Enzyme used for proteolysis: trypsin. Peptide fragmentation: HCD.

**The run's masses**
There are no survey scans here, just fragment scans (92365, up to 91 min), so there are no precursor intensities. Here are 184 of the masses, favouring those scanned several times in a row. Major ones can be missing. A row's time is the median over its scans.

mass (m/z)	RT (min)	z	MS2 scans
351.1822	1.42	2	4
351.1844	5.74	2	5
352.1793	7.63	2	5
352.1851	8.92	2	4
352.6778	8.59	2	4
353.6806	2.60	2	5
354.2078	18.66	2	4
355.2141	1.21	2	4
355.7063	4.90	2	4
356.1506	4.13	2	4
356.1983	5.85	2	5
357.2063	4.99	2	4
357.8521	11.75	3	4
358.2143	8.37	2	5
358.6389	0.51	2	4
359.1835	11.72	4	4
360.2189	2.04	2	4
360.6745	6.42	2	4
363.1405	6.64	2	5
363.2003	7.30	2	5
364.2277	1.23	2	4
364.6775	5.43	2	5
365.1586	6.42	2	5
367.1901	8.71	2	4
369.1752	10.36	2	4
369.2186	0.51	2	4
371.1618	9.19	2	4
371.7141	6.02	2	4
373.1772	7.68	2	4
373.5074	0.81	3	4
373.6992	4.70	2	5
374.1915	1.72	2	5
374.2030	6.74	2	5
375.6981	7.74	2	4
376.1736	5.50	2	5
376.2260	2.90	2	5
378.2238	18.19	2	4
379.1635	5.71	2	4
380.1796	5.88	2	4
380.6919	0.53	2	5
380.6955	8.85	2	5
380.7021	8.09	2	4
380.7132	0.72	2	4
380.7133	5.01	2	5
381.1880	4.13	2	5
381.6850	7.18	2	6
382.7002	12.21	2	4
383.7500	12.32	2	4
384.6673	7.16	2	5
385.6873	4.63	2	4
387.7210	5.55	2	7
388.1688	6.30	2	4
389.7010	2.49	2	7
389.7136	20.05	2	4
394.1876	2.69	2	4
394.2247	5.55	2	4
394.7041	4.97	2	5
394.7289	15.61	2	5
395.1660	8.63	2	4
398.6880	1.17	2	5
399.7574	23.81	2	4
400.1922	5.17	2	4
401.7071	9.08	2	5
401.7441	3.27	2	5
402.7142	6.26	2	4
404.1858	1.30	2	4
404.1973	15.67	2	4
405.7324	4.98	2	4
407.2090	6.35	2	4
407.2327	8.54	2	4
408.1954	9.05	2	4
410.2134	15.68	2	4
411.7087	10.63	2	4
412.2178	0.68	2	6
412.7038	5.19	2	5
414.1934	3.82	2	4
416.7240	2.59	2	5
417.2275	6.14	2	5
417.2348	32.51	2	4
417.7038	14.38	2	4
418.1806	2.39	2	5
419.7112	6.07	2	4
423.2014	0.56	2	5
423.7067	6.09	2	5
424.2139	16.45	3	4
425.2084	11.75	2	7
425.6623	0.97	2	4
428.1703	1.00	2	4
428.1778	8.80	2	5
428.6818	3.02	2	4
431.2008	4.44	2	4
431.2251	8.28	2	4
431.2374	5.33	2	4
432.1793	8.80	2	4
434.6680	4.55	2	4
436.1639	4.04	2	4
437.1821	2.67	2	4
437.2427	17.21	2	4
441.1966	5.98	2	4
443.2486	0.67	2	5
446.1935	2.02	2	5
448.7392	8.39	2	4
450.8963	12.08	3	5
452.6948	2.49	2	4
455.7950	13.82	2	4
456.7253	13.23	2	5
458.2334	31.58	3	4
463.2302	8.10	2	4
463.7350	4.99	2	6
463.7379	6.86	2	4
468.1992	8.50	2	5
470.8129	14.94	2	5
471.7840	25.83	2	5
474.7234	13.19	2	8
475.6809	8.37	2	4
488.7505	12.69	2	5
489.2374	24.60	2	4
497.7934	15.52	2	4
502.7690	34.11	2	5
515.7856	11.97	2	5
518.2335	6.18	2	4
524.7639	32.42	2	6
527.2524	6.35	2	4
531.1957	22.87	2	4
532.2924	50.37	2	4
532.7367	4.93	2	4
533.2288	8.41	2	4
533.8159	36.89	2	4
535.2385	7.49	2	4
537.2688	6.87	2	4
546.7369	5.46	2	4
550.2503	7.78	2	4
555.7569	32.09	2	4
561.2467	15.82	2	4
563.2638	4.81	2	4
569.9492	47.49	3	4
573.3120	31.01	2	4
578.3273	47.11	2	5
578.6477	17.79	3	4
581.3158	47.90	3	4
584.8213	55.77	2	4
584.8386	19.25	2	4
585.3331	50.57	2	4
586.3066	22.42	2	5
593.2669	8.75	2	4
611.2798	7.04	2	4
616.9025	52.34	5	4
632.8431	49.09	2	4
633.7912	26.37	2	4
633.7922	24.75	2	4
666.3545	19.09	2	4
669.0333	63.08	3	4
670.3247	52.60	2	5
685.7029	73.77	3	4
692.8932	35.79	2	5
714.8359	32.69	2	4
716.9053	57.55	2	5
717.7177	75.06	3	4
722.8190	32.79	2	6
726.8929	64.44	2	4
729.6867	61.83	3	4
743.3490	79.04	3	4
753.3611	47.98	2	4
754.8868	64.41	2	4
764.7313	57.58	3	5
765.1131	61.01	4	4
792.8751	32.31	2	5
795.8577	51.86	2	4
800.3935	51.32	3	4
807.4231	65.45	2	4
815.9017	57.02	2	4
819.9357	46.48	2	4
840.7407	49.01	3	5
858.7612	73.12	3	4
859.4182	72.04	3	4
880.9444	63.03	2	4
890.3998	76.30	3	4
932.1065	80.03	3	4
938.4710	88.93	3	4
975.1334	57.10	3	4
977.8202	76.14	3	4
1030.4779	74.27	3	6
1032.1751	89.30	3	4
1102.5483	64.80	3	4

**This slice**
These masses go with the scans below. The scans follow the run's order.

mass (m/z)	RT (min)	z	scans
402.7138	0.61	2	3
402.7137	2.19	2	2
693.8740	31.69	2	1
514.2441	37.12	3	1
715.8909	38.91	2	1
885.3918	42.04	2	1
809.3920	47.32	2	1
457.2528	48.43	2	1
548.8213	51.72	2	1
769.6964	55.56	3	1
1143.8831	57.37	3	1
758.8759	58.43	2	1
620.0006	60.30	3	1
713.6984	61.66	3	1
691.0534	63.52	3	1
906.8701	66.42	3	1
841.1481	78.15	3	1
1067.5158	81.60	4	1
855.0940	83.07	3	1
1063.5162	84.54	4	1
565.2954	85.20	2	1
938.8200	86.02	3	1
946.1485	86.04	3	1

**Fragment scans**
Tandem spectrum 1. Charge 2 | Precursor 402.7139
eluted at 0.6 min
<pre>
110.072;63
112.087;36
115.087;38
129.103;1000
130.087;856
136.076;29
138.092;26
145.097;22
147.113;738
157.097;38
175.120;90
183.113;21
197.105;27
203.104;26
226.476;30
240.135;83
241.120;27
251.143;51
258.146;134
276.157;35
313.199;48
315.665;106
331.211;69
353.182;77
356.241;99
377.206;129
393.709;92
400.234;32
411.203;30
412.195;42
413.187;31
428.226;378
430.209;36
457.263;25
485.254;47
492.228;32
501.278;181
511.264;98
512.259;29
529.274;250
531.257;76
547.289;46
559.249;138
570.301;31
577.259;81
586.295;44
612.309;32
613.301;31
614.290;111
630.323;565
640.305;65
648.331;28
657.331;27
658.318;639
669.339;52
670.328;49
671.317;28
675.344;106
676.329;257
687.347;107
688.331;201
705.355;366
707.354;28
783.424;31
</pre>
Possible sequences:
1) VGRDTEK (prob. 0.99)
Ion assignments:
  112.087 immonium R-NH3
  129.103 a2
  130.087 y1-NH3
  147.113 y1
  157.097 b2
  258.146 y2-H2O
  276.157 y2
  313.199 b3
  315.665 y5-H2O^2+
  353.182 y6^2+
  377.206 y3
  393.709 precursor-H2O^2+
  400.234 a4
  411.203 b4-NH3
  428.226 b4
  430.209 internal GRDT
  492.228 y4
  501.278 a5
  511.264 b5-H2O
  529.274 b5
  630.323 y5-H2O
  640.305 b6-H2O
  648.331 y5
  658.318 b6
  687.347 y6-H2O
  688.331 y6-NH3
  705.355 y6

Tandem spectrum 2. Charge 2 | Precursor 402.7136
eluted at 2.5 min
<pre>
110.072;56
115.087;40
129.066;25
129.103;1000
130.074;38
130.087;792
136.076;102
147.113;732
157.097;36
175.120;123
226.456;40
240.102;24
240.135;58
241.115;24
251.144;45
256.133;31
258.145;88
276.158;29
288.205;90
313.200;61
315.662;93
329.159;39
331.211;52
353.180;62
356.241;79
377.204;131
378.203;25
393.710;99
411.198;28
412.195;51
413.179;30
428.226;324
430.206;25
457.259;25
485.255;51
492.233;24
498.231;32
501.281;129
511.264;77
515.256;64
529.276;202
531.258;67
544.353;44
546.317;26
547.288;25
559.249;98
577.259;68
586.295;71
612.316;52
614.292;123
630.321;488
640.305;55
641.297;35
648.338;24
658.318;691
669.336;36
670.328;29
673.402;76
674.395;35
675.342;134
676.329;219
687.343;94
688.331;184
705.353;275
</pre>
Same precursor as scan 1, but 2 min later. Shared peaks include scan 1's b6, y1, y2, y3, y4, y5, y6 and y6^2+.
Possible sequences:
1) VGRDTEK (prob. 0.99)
Ion assignments:
  129.103 a2
  130.087 y1-NH3
  147.113 y1
  157.097 b2
  256.133 b5-H2O^2+
  258.145 y2-H2O
  276.158 y2
  313.200 b3
  315.662 y5-H2O^2+
  329.159 internal GRD
  353.180 y6^2+
  377.204 y3
  393.710 precursor-H2O^2+
  411.198 b4-NH3
  428.226 b4
  430.206 internal GRDT
  492.233 y4
  501.281 a5
  511.264 b5-H2O
  529.276 b5
  630.321 y5-H2O
  640.305 b6-H2O
  641.297 b6-NH3
  648.338 y5
  658.318 b6
  687.343 y6-H2O
  688.331 y6-NH3
  705.353 y6

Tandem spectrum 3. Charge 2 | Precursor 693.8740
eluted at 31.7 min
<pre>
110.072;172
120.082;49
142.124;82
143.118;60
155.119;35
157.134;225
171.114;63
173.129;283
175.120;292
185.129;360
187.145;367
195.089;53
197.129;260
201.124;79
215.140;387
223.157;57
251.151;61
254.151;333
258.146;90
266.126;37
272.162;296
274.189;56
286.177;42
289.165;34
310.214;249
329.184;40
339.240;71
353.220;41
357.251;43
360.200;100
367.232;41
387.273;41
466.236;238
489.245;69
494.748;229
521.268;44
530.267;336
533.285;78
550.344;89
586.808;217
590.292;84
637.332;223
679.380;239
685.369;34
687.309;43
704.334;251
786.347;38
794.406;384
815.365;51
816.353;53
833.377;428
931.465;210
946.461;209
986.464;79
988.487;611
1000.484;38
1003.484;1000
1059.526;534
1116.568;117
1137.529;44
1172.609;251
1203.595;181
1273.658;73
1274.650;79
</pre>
Possible sequences:
1) ITLAGHDEYIVR (prob. 0.99)
Ion assignments:
  110.072 immonium H
  175.120 y1
  187.145 a2
  195.089 internal GH
  197.129 b2-H2O
  215.140 b2
  266.126 internal AGH
  274.189 y2
  286.177 internal TLA
  310.214 b3-H2O
  387.273 y3
  466.236 y7^2+
  494.748 y8^2+
  530.267 y9^2+
  586.808 y10^2+
  637.332 y11^2+
  679.380 y5
  794.406 y6
  931.465 y7
  988.487 y8
  1000.484 b9
  1059.526 y9
  1172.609 y10
  1273.658 y11
Likely co-fragmented peptide: LASIGLENTEANR/2 at m/z 694.36, with b2 185.129, b3 272.162, y2 289.165, y3 360.200, y4 489.245, y5 590.292, y6 704.334, y7 833.377, y8 946.461, y9 1003.484, y10 1116.568, y11 1203.595

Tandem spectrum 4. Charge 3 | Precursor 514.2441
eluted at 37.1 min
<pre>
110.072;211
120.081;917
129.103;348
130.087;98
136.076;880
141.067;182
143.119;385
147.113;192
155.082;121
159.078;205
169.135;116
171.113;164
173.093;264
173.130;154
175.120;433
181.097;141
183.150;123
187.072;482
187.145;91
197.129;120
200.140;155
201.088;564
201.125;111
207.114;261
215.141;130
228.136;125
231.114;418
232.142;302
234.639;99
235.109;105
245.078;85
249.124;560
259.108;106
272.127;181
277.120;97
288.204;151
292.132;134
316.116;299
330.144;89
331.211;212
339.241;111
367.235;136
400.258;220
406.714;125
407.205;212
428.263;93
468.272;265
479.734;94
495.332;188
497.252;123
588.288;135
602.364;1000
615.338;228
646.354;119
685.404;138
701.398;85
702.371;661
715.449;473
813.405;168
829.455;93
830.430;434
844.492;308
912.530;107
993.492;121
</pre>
Possible sequences:
1) EFAEAYQSFHVGR (prob. 0.99)
Ion assignments:
  110.072 immonium H
  120.081 immonium F
  136.076 immonium Y
  173.093 internal AE-CO
  175.120 y1
  201.088 internal AE
  207.114 internal AY-CO
  232.142 y2
  234.639 y4^2+
  235.109 internal AY
  249.124 a2
  259.108 b2-H2O
  272.127 internal AEA
  277.120 b2
  292.132 internal YQ
  330.144 b3-H2O
  331.211 y3
  406.714 y7-H2O^2+
  407.205 y7-NH3^2+
  468.272 y4
  497.252 y8^2+
  588.288 y10-H2O^2+
  615.338 y5
  702.371 y6
  813.405 y7-NH3
  830.430 y7
  993.492 y8

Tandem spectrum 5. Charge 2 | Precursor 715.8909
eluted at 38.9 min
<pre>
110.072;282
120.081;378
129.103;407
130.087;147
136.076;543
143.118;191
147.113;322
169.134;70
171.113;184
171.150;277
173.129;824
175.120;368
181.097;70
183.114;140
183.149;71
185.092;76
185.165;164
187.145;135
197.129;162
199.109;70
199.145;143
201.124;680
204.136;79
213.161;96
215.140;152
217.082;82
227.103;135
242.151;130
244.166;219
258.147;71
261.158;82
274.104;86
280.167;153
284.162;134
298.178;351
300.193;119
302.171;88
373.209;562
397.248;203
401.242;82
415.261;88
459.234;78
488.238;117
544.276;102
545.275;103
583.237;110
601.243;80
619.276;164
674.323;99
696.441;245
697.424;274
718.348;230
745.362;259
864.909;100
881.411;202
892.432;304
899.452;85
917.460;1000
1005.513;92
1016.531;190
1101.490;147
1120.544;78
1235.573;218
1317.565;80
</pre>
Possible sequences:
1) ITTVVPGTDETIGK (prob. 0.90)
Ion assignments:
  129.103 y1-H2O
  130.087 y1-NH3
  147.113 y1
  187.145 a2
  197.129 b2-H2O
  204.136 y2
  215.140 b2
  274.104 internal GTD
  284.162 internal TTV-H2O
  298.178 b3-H2O
  300.193 y3-NH3
  302.171 internal TTV
  397.248 b4-H2O
  401.242 y4-NH3
  415.261 b4
  459.234 y9^2+
  899.452 y9-H2O
  917.460 y9
  1016.531 y10

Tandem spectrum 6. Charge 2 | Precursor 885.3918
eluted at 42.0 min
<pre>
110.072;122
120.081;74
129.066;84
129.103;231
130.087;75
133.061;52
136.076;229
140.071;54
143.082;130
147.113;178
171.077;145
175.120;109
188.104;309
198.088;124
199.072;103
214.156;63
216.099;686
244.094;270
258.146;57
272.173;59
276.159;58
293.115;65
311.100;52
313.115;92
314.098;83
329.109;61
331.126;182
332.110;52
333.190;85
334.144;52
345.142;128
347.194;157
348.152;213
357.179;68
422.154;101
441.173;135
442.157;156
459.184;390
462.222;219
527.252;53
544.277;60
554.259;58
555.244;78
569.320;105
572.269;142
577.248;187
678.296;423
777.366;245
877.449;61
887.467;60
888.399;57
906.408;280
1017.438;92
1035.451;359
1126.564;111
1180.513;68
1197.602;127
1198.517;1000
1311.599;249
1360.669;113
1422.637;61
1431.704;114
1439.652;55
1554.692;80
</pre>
Possible sequences:
1) NTDQIYEEVTDDAEK (prob. 0.99)
Ion assignments:
  129.103 y1-H2O
  130.087 y1-NH3
  136.076 immonium Y
  147.113 y1
  188.104 a2
  198.088 b2-H2O
  199.072 b2-NH3
  216.099 b2
  244.094 internal DQ
  258.146 y2-H2O
  276.159 y2
  293.115 internal YE
  313.115 b3-H2O
  314.098 b3-NH3
  331.126 b3
  332.110 internal TDD
  345.142 internal TDQ
  347.194 y3
  357.179 internal DQI
  441.173 b4-H2O
  442.157 b4-NH3
  459.184 b4
  462.222 y4
  544.277 a5
  554.259 b5-H2O
  555.244 b5-NH3
  572.269 b5
  577.248 y5
  678.296 y6
  777.366 y7
  888.399 y8-H2O
  906.408 y8
  1017.438 y9-H2O
  1035.451 y9
  1180.513 y10-H2O
  1198.517 y10
  1311.599 y11
  1422.637 y12-NH3
  1439.652 y12
  1554.692 y13

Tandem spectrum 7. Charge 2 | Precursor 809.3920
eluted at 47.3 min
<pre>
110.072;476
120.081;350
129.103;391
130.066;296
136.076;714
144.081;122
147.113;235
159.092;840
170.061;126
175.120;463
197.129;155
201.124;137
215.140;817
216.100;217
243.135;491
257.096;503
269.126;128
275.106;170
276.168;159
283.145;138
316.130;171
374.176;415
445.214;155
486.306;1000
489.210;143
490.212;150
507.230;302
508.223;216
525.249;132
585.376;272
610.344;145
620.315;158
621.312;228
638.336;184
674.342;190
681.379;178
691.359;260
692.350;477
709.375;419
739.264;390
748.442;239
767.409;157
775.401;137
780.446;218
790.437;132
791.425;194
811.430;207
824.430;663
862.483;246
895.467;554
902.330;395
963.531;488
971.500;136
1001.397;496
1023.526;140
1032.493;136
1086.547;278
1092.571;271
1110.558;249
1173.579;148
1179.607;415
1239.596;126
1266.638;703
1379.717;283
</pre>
Possible sequences: unknown

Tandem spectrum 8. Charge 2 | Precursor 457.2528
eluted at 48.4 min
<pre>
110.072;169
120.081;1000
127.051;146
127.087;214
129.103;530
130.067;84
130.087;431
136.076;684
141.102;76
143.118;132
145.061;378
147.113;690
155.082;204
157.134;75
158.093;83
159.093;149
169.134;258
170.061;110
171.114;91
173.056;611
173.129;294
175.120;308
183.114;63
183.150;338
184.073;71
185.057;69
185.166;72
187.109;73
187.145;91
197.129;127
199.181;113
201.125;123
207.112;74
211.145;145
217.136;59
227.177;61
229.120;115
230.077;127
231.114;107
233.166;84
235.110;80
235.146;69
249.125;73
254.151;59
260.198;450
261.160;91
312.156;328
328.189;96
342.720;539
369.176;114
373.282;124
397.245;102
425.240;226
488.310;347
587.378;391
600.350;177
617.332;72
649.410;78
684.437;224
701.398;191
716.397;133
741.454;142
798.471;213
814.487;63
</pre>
Possible sequences:
1) N(+0.98)GGPVDILK (prob. 0.99)
Ion assignments:
  129.103 y1-H2O
  130.087 y1-NH3
  145.061 a2
  147.113 y1
  173.056 b2
  230.077 b3
  254.151 internal GPV
  260.198 y2
  312.156 internal PVD
  328.189 internal VDI
  342.720 y6^2+
  369.176 internal GPVD
  373.282 y3
  425.240 internal PVDI
  488.310 y4
  587.378 y5
  684.437 y6
  741.454 y7
  798.471 y8

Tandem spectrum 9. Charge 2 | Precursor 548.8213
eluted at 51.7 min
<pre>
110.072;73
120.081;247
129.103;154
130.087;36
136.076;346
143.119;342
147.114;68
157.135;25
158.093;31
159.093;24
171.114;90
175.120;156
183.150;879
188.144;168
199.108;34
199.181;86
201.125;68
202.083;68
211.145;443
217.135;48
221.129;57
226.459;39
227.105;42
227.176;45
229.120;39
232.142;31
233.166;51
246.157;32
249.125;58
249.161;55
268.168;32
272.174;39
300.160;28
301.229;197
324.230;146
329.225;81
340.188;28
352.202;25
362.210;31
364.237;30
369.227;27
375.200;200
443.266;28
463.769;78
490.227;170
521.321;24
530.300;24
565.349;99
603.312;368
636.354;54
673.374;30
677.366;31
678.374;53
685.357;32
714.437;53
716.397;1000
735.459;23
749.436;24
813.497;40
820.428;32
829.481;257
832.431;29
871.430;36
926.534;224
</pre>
Possible sequences:
1) GIPILIDAER (prob. 0.99)
Ion assignments:
  143.119 a2
  158.093 y1-NH3
  171.114 b2
  175.120 y1
  268.168 b3
  324.230 internal IPI
  375.200 y3
  463.769 y8^2+
  490.227 y4
  603.312 y5
  716.397 y6
  829.481 y7
  926.534 y8

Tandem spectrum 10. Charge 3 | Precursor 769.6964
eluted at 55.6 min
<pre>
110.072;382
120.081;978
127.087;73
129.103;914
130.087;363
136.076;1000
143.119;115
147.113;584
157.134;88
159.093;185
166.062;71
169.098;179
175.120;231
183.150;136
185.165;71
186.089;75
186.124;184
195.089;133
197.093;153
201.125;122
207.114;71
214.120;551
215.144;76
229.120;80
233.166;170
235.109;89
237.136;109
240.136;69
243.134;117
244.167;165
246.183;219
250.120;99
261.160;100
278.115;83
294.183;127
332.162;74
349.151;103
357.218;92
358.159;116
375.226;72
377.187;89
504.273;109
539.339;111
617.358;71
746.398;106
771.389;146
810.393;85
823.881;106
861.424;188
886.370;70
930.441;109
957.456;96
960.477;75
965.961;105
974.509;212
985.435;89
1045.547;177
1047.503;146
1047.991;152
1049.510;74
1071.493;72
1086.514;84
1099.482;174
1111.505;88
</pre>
Possible sequences: unknown

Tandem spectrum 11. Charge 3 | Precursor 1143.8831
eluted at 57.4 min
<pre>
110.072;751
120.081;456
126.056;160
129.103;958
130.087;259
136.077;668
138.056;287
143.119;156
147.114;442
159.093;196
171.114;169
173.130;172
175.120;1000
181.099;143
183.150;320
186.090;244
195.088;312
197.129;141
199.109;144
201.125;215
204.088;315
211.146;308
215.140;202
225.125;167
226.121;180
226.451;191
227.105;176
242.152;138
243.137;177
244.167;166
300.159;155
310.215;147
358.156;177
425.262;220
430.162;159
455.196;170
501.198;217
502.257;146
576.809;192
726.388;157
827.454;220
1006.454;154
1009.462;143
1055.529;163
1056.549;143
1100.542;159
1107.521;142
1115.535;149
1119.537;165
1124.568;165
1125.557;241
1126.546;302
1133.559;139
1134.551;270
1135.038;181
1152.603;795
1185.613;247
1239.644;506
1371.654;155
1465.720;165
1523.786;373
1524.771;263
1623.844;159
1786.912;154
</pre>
Possible sequences:
1) ANEDAPENNPQYTTVYVGNLSPEVTSVDLHR (prob. 0.90)
Ion assignments:
  110.072 immonium H
  136.077 immonium Y
  175.120 y1
  186.090 b2
  425.262 y3
  430.162 b4
  501.198 b5
  576.809 y10^2+
  726.388 y6
  1055.529 y9
  1125.557 y20^2+
  1152.603 y10
  1239.644 y11
  1523.786 y14

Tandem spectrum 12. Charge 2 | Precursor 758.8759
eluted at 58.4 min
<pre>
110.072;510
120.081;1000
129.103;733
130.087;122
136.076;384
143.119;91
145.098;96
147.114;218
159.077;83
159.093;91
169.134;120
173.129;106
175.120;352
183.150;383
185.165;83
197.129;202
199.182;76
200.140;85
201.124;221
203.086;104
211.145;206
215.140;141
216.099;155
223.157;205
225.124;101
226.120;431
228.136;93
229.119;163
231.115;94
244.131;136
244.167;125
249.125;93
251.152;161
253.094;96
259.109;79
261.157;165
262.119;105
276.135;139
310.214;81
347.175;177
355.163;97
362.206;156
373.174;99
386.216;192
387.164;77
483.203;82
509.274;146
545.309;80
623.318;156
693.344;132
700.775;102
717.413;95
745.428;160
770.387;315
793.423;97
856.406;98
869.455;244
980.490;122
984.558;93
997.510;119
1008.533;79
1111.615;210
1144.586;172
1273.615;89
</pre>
Possible sequences:
1) GSVEFQVFNFTNK (prob. 0.99)
Ion assignments:
  120.081 immonium F
  129.103 y1-H2O
  130.087 y1-NH3
  147.114 y1
  226.120 b3-H2O
  244.131 b3
  261.157 y2
  355.163 b4-H2O
  362.206 y3
  373.174 b4
  509.274 y4
  623.318 y5
  770.387 y6
  869.455 y7
  980.490 y8-NH3
  997.510 y8
  1144.586 y9

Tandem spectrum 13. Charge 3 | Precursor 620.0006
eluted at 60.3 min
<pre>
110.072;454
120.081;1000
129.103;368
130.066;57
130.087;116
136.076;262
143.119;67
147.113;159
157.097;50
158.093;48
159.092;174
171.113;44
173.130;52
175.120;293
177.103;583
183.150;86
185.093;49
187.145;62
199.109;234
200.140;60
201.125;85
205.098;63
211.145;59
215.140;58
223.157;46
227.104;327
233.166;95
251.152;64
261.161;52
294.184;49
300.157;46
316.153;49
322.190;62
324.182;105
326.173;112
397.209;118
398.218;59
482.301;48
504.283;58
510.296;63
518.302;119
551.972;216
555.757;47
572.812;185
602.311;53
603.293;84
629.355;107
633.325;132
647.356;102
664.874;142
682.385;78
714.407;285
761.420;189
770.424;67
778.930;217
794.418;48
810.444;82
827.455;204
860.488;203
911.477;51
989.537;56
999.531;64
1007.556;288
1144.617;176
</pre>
Possible sequences:
1) GFPEVALHFVKDELTR (prob. 0.99)
Ion assignments:
  110.072 immonium H
  120.081 immonium F
  143.119 internal VA-CO
  158.093 y1-NH3
  171.113 internal VA
  175.120 y1
  177.103 a2
  187.145 internal LT-CO
  199.109 internal PE-CO
  205.098 b2
  215.140 internal LT
  223.157 internal LH-CO
  227.104 internal PE
  251.152 internal LH
  300.157 internal EVA
  322.190 internal ALH
  326.173 internal PEV
  397.209 internal PEVA
  398.218 internal LHF
  504.283 y8^2+
  510.296 internal PEVAL
  551.972 y14^3+
  572.812 y9^2+
  629.355 y10^2+
  633.325 y5
  647.356 internal PEVALH
  664.874 y11^2+
  714.407 y12^2+
  761.420 y6
  770.424 y13-NH3^2+
  778.930 y13^2+
  827.455 y14^2+
  860.488 y7
  1007.556 y8
  1144.617 y9

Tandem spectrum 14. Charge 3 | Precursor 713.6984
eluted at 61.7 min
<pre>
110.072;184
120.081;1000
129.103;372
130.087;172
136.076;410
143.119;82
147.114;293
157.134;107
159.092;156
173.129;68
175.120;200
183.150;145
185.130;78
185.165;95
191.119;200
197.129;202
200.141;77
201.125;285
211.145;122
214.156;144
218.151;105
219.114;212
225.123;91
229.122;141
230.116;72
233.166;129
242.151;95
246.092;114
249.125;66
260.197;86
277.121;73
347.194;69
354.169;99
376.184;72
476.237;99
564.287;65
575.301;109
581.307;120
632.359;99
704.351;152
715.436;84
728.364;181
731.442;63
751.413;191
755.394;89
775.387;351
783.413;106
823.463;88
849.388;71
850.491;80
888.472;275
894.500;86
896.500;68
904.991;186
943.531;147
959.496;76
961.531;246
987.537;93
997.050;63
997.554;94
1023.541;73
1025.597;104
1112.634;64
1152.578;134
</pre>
Possible sequences:
1) QLEFIDIQEEYVKDELK (prob. 0.99)
Ion assignments:
  120.081 immonium F
  129.103 y1-H2O
  130.087 y1-NH3
  136.076 immonium Y
  147.114 y1
  214.156 a2
  225.123 b2-NH3
  242.151 b2
  260.197 y2
  354.169 b3-NH3
  632.359 y5
  728.364 b6-H2O
  731.442 y6
  894.500 y7
  987.537 b8
  1023.541 y8
  1152.578 y9

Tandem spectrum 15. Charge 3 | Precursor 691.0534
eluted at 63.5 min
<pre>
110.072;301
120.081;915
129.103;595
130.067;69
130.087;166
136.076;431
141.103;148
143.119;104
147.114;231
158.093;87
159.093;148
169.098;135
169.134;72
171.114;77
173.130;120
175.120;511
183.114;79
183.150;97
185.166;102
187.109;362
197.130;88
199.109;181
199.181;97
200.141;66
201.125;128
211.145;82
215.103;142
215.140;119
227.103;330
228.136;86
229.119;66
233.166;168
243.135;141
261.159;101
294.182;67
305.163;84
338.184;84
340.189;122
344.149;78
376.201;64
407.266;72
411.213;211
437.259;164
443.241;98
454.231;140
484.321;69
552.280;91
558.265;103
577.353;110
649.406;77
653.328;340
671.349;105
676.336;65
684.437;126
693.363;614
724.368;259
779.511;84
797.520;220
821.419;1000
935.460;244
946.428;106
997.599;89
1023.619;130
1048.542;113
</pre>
Possible sequences:
1) LKIEISIPELNPATDVYR (prob. 0.99)
Ion assignments:
  136.076 immonium Y
  158.093 y1-NH3
  169.134 b3-H2O^2+
  175.120 y1
  338.184 y2
  340.189 internal IPE
  411.213 y7^2+
  437.259 y3
  454.231 internal PELN
  484.321 b4
  552.280 y4
  653.328 y5
  684.437 b6
  724.368 y6
  779.511 b7-H2O
  797.520 b7
  821.419 y7
  935.460 y8
  1023.619 b9
  1048.542 y9

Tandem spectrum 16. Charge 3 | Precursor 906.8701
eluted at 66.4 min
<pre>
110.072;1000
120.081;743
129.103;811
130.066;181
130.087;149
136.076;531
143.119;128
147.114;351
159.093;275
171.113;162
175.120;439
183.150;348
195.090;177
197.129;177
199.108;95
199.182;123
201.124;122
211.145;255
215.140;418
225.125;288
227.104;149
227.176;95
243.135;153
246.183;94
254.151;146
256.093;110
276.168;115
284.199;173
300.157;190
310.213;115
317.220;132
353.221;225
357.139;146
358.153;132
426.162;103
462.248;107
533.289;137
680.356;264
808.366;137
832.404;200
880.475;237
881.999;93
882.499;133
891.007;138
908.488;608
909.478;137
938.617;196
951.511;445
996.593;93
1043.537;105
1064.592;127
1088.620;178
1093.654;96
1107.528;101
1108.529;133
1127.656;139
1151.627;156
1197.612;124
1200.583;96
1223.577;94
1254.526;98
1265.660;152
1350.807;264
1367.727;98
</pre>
Possible sequences:
1) IGLLHTLATLPTHPESVPINALIAVK (prob. 0.90)
Ion assignments:
  110.072 immonium H
  129.103 y1-H2O
  130.087 y1-NH3
  143.119 a2
  147.114 y1
  171.113 b2
  246.183 y2
  284.199 b3
  310.213 internal VPI
  317.220 y3
  881.999 b17-H2O^2+
  882.499 b17-H2O^2+ M+1
  891.007 b17^2+
  938.617 y9
  1088.620 b21^2+
  1350.807 y13

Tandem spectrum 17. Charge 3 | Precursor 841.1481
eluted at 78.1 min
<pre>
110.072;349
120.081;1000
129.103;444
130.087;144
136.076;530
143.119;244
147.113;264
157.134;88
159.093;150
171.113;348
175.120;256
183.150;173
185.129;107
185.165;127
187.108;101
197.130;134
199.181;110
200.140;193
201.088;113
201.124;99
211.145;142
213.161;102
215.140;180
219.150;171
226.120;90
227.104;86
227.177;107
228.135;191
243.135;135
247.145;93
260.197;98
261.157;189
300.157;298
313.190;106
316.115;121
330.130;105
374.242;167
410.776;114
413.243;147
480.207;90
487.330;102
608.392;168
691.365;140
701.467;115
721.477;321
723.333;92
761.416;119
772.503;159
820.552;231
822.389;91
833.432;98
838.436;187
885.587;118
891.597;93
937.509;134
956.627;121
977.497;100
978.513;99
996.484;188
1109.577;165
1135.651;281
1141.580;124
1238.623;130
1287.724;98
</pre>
Possible sequences:
1) QRPLLIVAEDVDSEALATLILNK (prob. 0.99)
Ion assignments:
  129.103 y1-H2O
  130.087 y1-NH3
  147.113 y1
  261.157 y2
  300.157 internal VAE
  316.115 internal AED
  330.130 internal DVD
  374.242 y3
  410.776 b7^2+
  413.243 internal IVAE
  487.330 y4
  608.392 b5
  701.467 y6
  721.477 b6
  772.503 y7
  820.552 b7
  885.587 y8
  891.597 b8
  956.627 y9
  1135.651 b10
  1287.724 y12

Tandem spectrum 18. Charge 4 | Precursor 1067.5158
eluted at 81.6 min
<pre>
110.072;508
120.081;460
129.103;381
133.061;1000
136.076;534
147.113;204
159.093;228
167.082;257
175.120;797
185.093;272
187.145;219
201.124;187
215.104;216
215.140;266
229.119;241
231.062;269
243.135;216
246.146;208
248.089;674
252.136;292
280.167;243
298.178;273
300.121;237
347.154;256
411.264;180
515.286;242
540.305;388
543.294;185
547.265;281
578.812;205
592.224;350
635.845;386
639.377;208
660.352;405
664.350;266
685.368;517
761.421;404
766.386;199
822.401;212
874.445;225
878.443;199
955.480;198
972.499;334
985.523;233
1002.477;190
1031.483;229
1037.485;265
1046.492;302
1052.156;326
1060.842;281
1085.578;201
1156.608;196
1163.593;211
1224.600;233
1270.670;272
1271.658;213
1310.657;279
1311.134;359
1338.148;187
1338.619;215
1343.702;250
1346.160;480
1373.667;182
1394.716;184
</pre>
Possible sequences:
1) FRQDLPTGGLANVAATFM(+15.99)NLHGYEAPSDYEPSLIEVVDN (prob. 0.90)
Ion assignments:
  110.072 immonium H
  120.081 immonium F
  133.061 y1
  136.076 immonium Y
  167.082 internal PS-H2O
  185.093 internal PS
  201.124 internal SL
  215.104 internal VD
  215.140 internal IE-CO
  229.119 internal DL
  231.062 y2-NH3
  243.135 internal IE
  248.089 y2
  280.167 internal PSL-H2O
  298.178 internal PSL
  300.121 internal PSD
  347.154 y3
  411.264 internal PSLI
  540.305 internal PSLIE
  543.294 b10^2+
  547.265 b4
  578.812 b11^2+
  592.224 internal PSDYE
  639.377 internal PSLIEV
  660.352 b5
  685.368 b13^2+
  972.499 b9
  985.523 y9
  1085.578 b10
  1156.608 b11
  1270.670 b12
  1346.160 b25^2+

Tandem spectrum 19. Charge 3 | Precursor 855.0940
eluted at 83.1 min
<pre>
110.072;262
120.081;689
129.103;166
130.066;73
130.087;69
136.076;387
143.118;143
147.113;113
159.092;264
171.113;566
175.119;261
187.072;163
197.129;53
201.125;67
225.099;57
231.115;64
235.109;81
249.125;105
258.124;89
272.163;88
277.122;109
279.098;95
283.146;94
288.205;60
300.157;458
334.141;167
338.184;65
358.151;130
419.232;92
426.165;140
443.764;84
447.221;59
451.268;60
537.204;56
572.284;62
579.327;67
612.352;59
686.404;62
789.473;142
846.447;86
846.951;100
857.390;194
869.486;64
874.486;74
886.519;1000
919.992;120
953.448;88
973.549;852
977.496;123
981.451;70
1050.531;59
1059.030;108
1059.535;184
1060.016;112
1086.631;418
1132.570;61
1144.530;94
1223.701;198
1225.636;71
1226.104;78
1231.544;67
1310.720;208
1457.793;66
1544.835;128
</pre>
Possible sequences:
1) LGEFYDFFSFSHLSPPIQYIR (prob. 0.99)
Ion assignments:
  110.072 immonium H
  120.081 immonium F
  136.076 immonium Y
  143.118 a2
  171.113 b2
  175.119 y1
  187.072 internal GE
  201.125 internal LS
  225.099 internal SH
  235.109 internal FS
  249.125 internal EF-CO
  272.163 a3
  277.122 internal EF
  279.098 internal YD
  288.205 y2
  300.157 b3
  334.141 internal GEF
  338.184 internal SHL
  419.232 a4
  426.165 internal FYD
  443.764 y7^2+
  447.221 b4
  451.268 y3
  579.327 y4
  612.352 y10^2+
  789.473 y6
  846.447 y14^2+
  846.951 y14^2+ M+1
  869.486 y7-NH3
  886.519 y7
  919.992 y15^2+
  973.549 y8
  977.496 y16^2+
  1050.531 y17-NH3^2+
  1059.030 y17^2+
  1059.535 y17^2+ M+1
  1086.631 y9
  1132.570 y18^2+
  1223.701 y10
  1310.720 y11
  1457.793 y12
  1544.835 y13

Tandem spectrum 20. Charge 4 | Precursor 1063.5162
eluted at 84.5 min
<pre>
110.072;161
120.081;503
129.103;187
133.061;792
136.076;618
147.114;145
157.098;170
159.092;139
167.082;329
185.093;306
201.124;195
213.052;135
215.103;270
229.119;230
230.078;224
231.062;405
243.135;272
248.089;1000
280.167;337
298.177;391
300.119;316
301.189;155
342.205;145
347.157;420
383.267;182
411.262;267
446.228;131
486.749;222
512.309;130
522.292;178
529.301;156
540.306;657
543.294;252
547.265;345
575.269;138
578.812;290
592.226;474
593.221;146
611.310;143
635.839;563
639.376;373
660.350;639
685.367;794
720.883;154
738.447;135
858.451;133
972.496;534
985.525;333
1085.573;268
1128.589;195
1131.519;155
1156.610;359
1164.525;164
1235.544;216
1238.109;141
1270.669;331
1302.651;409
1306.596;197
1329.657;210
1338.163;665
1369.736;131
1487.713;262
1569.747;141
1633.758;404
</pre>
Compared with scan 18, the neutral mass is about 16.00 Da lighter. Shared peaks include scan 18's b11, b11^2+, b12, b13^2+, y1, y2, y3 and y9. Shifted by that mass, divided by the ion's charge: scan 18's b25^2+ to 1338.163.
Possible sequences:
1) FRQDLPTGGLANVAATFMNLHGYEAPSDYEPSLIEVVDN (prob. 0.99)
Ion assignments:
  110.072 immonium H
  120.081 immonium F
  133.061 y1
  136.076 immonium Y
  157.098 internal PS-CO
  167.082 internal PS-H2O
  185.093 internal PS
  201.124 internal SL
  215.103 internal VD
  229.119 internal DL
  230.078 y2-H2O
  231.062 y2-NH3
  243.135 internal IE
  248.089 y2
  280.167 internal PSL-H2O
  298.177 internal PSL
  300.119 internal PSD
  342.205 internal IEV
  347.157 y3
  411.262 internal PSLI
  446.228 y4
  486.749 b9^2+
  540.306 internal PSLIE
  543.294 b10^2+
  547.265 b4
  575.269 y5
  578.812 b11^2+
  592.226 internal PSDYE
  635.839 b12^2+
  639.376 internal PSLIEV
  660.350 b5
  685.367 b13^2+
  720.883 b14^2+
  858.451 b7
  972.496 b9
  985.525 y9
  1085.573 b10
  1156.610 b11
  1238.109 b23^2+
  1270.669 b12
  1302.651 b24^2+
  1329.657 b25-NH3^2+
  1338.163 b25^2+
  1369.736 b13
  1487.713 b28^2+
  1633.758 b30^2+

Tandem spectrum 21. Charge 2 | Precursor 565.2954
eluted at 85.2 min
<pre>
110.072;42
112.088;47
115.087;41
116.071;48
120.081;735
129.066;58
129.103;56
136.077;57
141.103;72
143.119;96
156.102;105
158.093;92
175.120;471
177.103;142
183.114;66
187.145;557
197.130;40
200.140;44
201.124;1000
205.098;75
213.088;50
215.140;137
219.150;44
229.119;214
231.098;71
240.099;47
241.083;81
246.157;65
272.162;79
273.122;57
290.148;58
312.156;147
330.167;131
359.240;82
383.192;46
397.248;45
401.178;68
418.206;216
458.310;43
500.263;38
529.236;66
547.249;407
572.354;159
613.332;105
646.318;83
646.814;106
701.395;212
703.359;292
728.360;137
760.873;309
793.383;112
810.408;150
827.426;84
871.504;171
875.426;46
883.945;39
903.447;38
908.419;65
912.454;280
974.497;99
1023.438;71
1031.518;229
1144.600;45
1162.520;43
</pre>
Possible sequences:
1) EEGLENVIAR (prob. 0.99)
Ion assignments:
  112.088 immonium R-NH3
  158.093 y1-NH3
  175.120 y1
  231.098 a2
  241.083 b2-H2O
  246.157 y2
  359.240 y3
  458.310 y4
  572.354 y5
  701.395 y6
  871.504 y8

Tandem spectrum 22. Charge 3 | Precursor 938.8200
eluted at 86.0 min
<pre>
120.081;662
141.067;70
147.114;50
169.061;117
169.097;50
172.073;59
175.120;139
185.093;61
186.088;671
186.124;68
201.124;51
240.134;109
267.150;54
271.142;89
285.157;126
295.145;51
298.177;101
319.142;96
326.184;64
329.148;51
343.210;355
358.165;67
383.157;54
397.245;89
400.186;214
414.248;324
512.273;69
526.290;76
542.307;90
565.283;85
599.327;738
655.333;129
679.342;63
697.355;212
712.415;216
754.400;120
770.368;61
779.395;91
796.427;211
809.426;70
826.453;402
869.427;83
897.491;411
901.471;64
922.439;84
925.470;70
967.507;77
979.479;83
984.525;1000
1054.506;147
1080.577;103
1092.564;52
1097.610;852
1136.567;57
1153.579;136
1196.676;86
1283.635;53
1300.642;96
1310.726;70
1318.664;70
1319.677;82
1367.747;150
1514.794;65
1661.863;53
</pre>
Possible sequences:
1) ANVDPSLVEEVFFGNVLSANLGQAPAR (prob. 0.99)
Ion assignments:
  120.081 immonium F
  169.061 b2-NH3
  169.097 internal AP
  172.073 internal GN
  175.120 y1
  185.093 internal PS
  186.088 b2
  201.124 internal SL
  240.134 internal APA
  267.150 b3-H2O
  271.142 internal GNV
  285.157 b3
  295.145 internal FF
  298.177 internal PSL
  319.142 internal FGN
  326.184 y3-NH3
  329.148 internal NVD
  343.210 y3
  358.165 internal VEE
  383.157 b4-NH3
  397.245 internal PSLV
  400.186 b4
  414.248 y4
  526.290 internal PSLVE
  542.307 y5
  599.327 y6
  655.333 internal PSLVEE
  679.342 b7-H2O
  697.355 b7
  712.415 y7
  779.395 b8-NH3
  796.427 b8
  809.426 y8-NH3
  826.453 y8
  897.491 y9
  925.470 b9
  967.507 y10-NH3
  984.525 y10
  1054.506 b10
  1080.577 y11-NH3
  1097.610 y11
  1136.567 b11-NH3
  1153.579 b11
  1196.676 y12
  1283.635 b12-NH3
  1300.642 b12
  1310.726 y13
  1367.747 y14
  1514.794 y15
  1661.863 y16

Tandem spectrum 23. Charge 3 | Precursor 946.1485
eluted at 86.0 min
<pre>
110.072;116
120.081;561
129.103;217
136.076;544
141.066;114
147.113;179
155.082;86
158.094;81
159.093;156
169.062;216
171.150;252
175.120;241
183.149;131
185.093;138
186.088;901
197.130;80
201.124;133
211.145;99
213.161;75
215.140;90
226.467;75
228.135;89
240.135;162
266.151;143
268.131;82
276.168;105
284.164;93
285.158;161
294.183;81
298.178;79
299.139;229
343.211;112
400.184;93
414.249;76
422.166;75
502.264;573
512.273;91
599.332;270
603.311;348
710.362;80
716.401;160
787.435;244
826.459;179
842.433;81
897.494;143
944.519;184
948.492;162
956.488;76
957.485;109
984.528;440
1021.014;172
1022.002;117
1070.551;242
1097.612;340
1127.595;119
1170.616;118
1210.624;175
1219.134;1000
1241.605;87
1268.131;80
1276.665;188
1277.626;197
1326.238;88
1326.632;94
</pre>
Compared with scan 22, this peptide measures about 21.99 Da heavier. The peaks in common include that scan's y1, y3, y4, y6, y8, y9, y10 and y11.
Possible sequences:
1) ANVDPSLVEEVFFGNVLSANLGQAPAR with a sodium ion in place of a proton (+21.982 Da); the site is not settled (prob. 0.90)
Ion assignments:
  120.081 immonium F
  158.094 a2
  169.062 b2-NH3
  175.120 y1
  185.093 internal PS
  186.088 b2
  201.124 internal SL
  213.161 internal LV
  228.135 internal NL
  240.135 internal APA
  268.131 b3-NH3
  285.158 b3
  298.178 internal PSL
  343.211 y3
  400.184 b4
  414.249 y4
  599.332 y6
  826.459 y8
  897.494 y9
  956.488 y18^2+
  984.528 y10
  1021.014 y19^2+
  1070.551 y20^2+
  1097.612 y11
  1170.616 y22^2+
  1210.624 y23-NH3^2+
  1219.134 y23^2+
  1268.131 y24-NH3^2+

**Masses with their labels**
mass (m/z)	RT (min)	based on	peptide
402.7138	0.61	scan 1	VGRDTEK
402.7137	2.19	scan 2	VGRDTEK
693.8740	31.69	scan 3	ITLAGHDEYIVR
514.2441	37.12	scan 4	EFAEAYQSFHVGR
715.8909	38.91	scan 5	ITTVVPGTDETIGK
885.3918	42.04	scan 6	NTDQIYEEVTDDAEK
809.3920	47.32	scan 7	unlabelled
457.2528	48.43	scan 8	N(+0.98)GGPVDILK
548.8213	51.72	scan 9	GIPILIDAER
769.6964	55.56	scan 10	unlabelled
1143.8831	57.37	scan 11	ANEDAPENNPQYTTVYVGNLSPEVTSVDLHR
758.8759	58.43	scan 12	GSVEFQVFNFTNK
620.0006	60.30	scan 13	GFPEVALHFVKDELTR
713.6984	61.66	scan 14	QLEFIDIQEEYVKDELK
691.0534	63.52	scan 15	LKIEISIPELNPATDVYR
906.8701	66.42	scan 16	IGLLHTLATLPTHPESVPINALIAVK
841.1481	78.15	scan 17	QRPLLIVAEDVDSEALATLILNK
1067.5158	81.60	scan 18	FRQDLPTGGLANVAATFM(+15.99)NLHGYEAPSDYEPSLIEVVDN
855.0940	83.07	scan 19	LGEFYDFFSFSHLSPPIQYIR
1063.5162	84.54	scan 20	FRQDLPTGGLANVAATFMNLHGYEAPSDYEPSLIEVVDN
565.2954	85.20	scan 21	EEGLENVIAR
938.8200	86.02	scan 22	ANVDPSLVEEVFFGNVLSANLGQAPAR
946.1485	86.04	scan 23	ANVDPSLVEEVFFGNVLSANLGQAPAR with a sodium ion in place of a proton (+21.982 Da); the site is not settled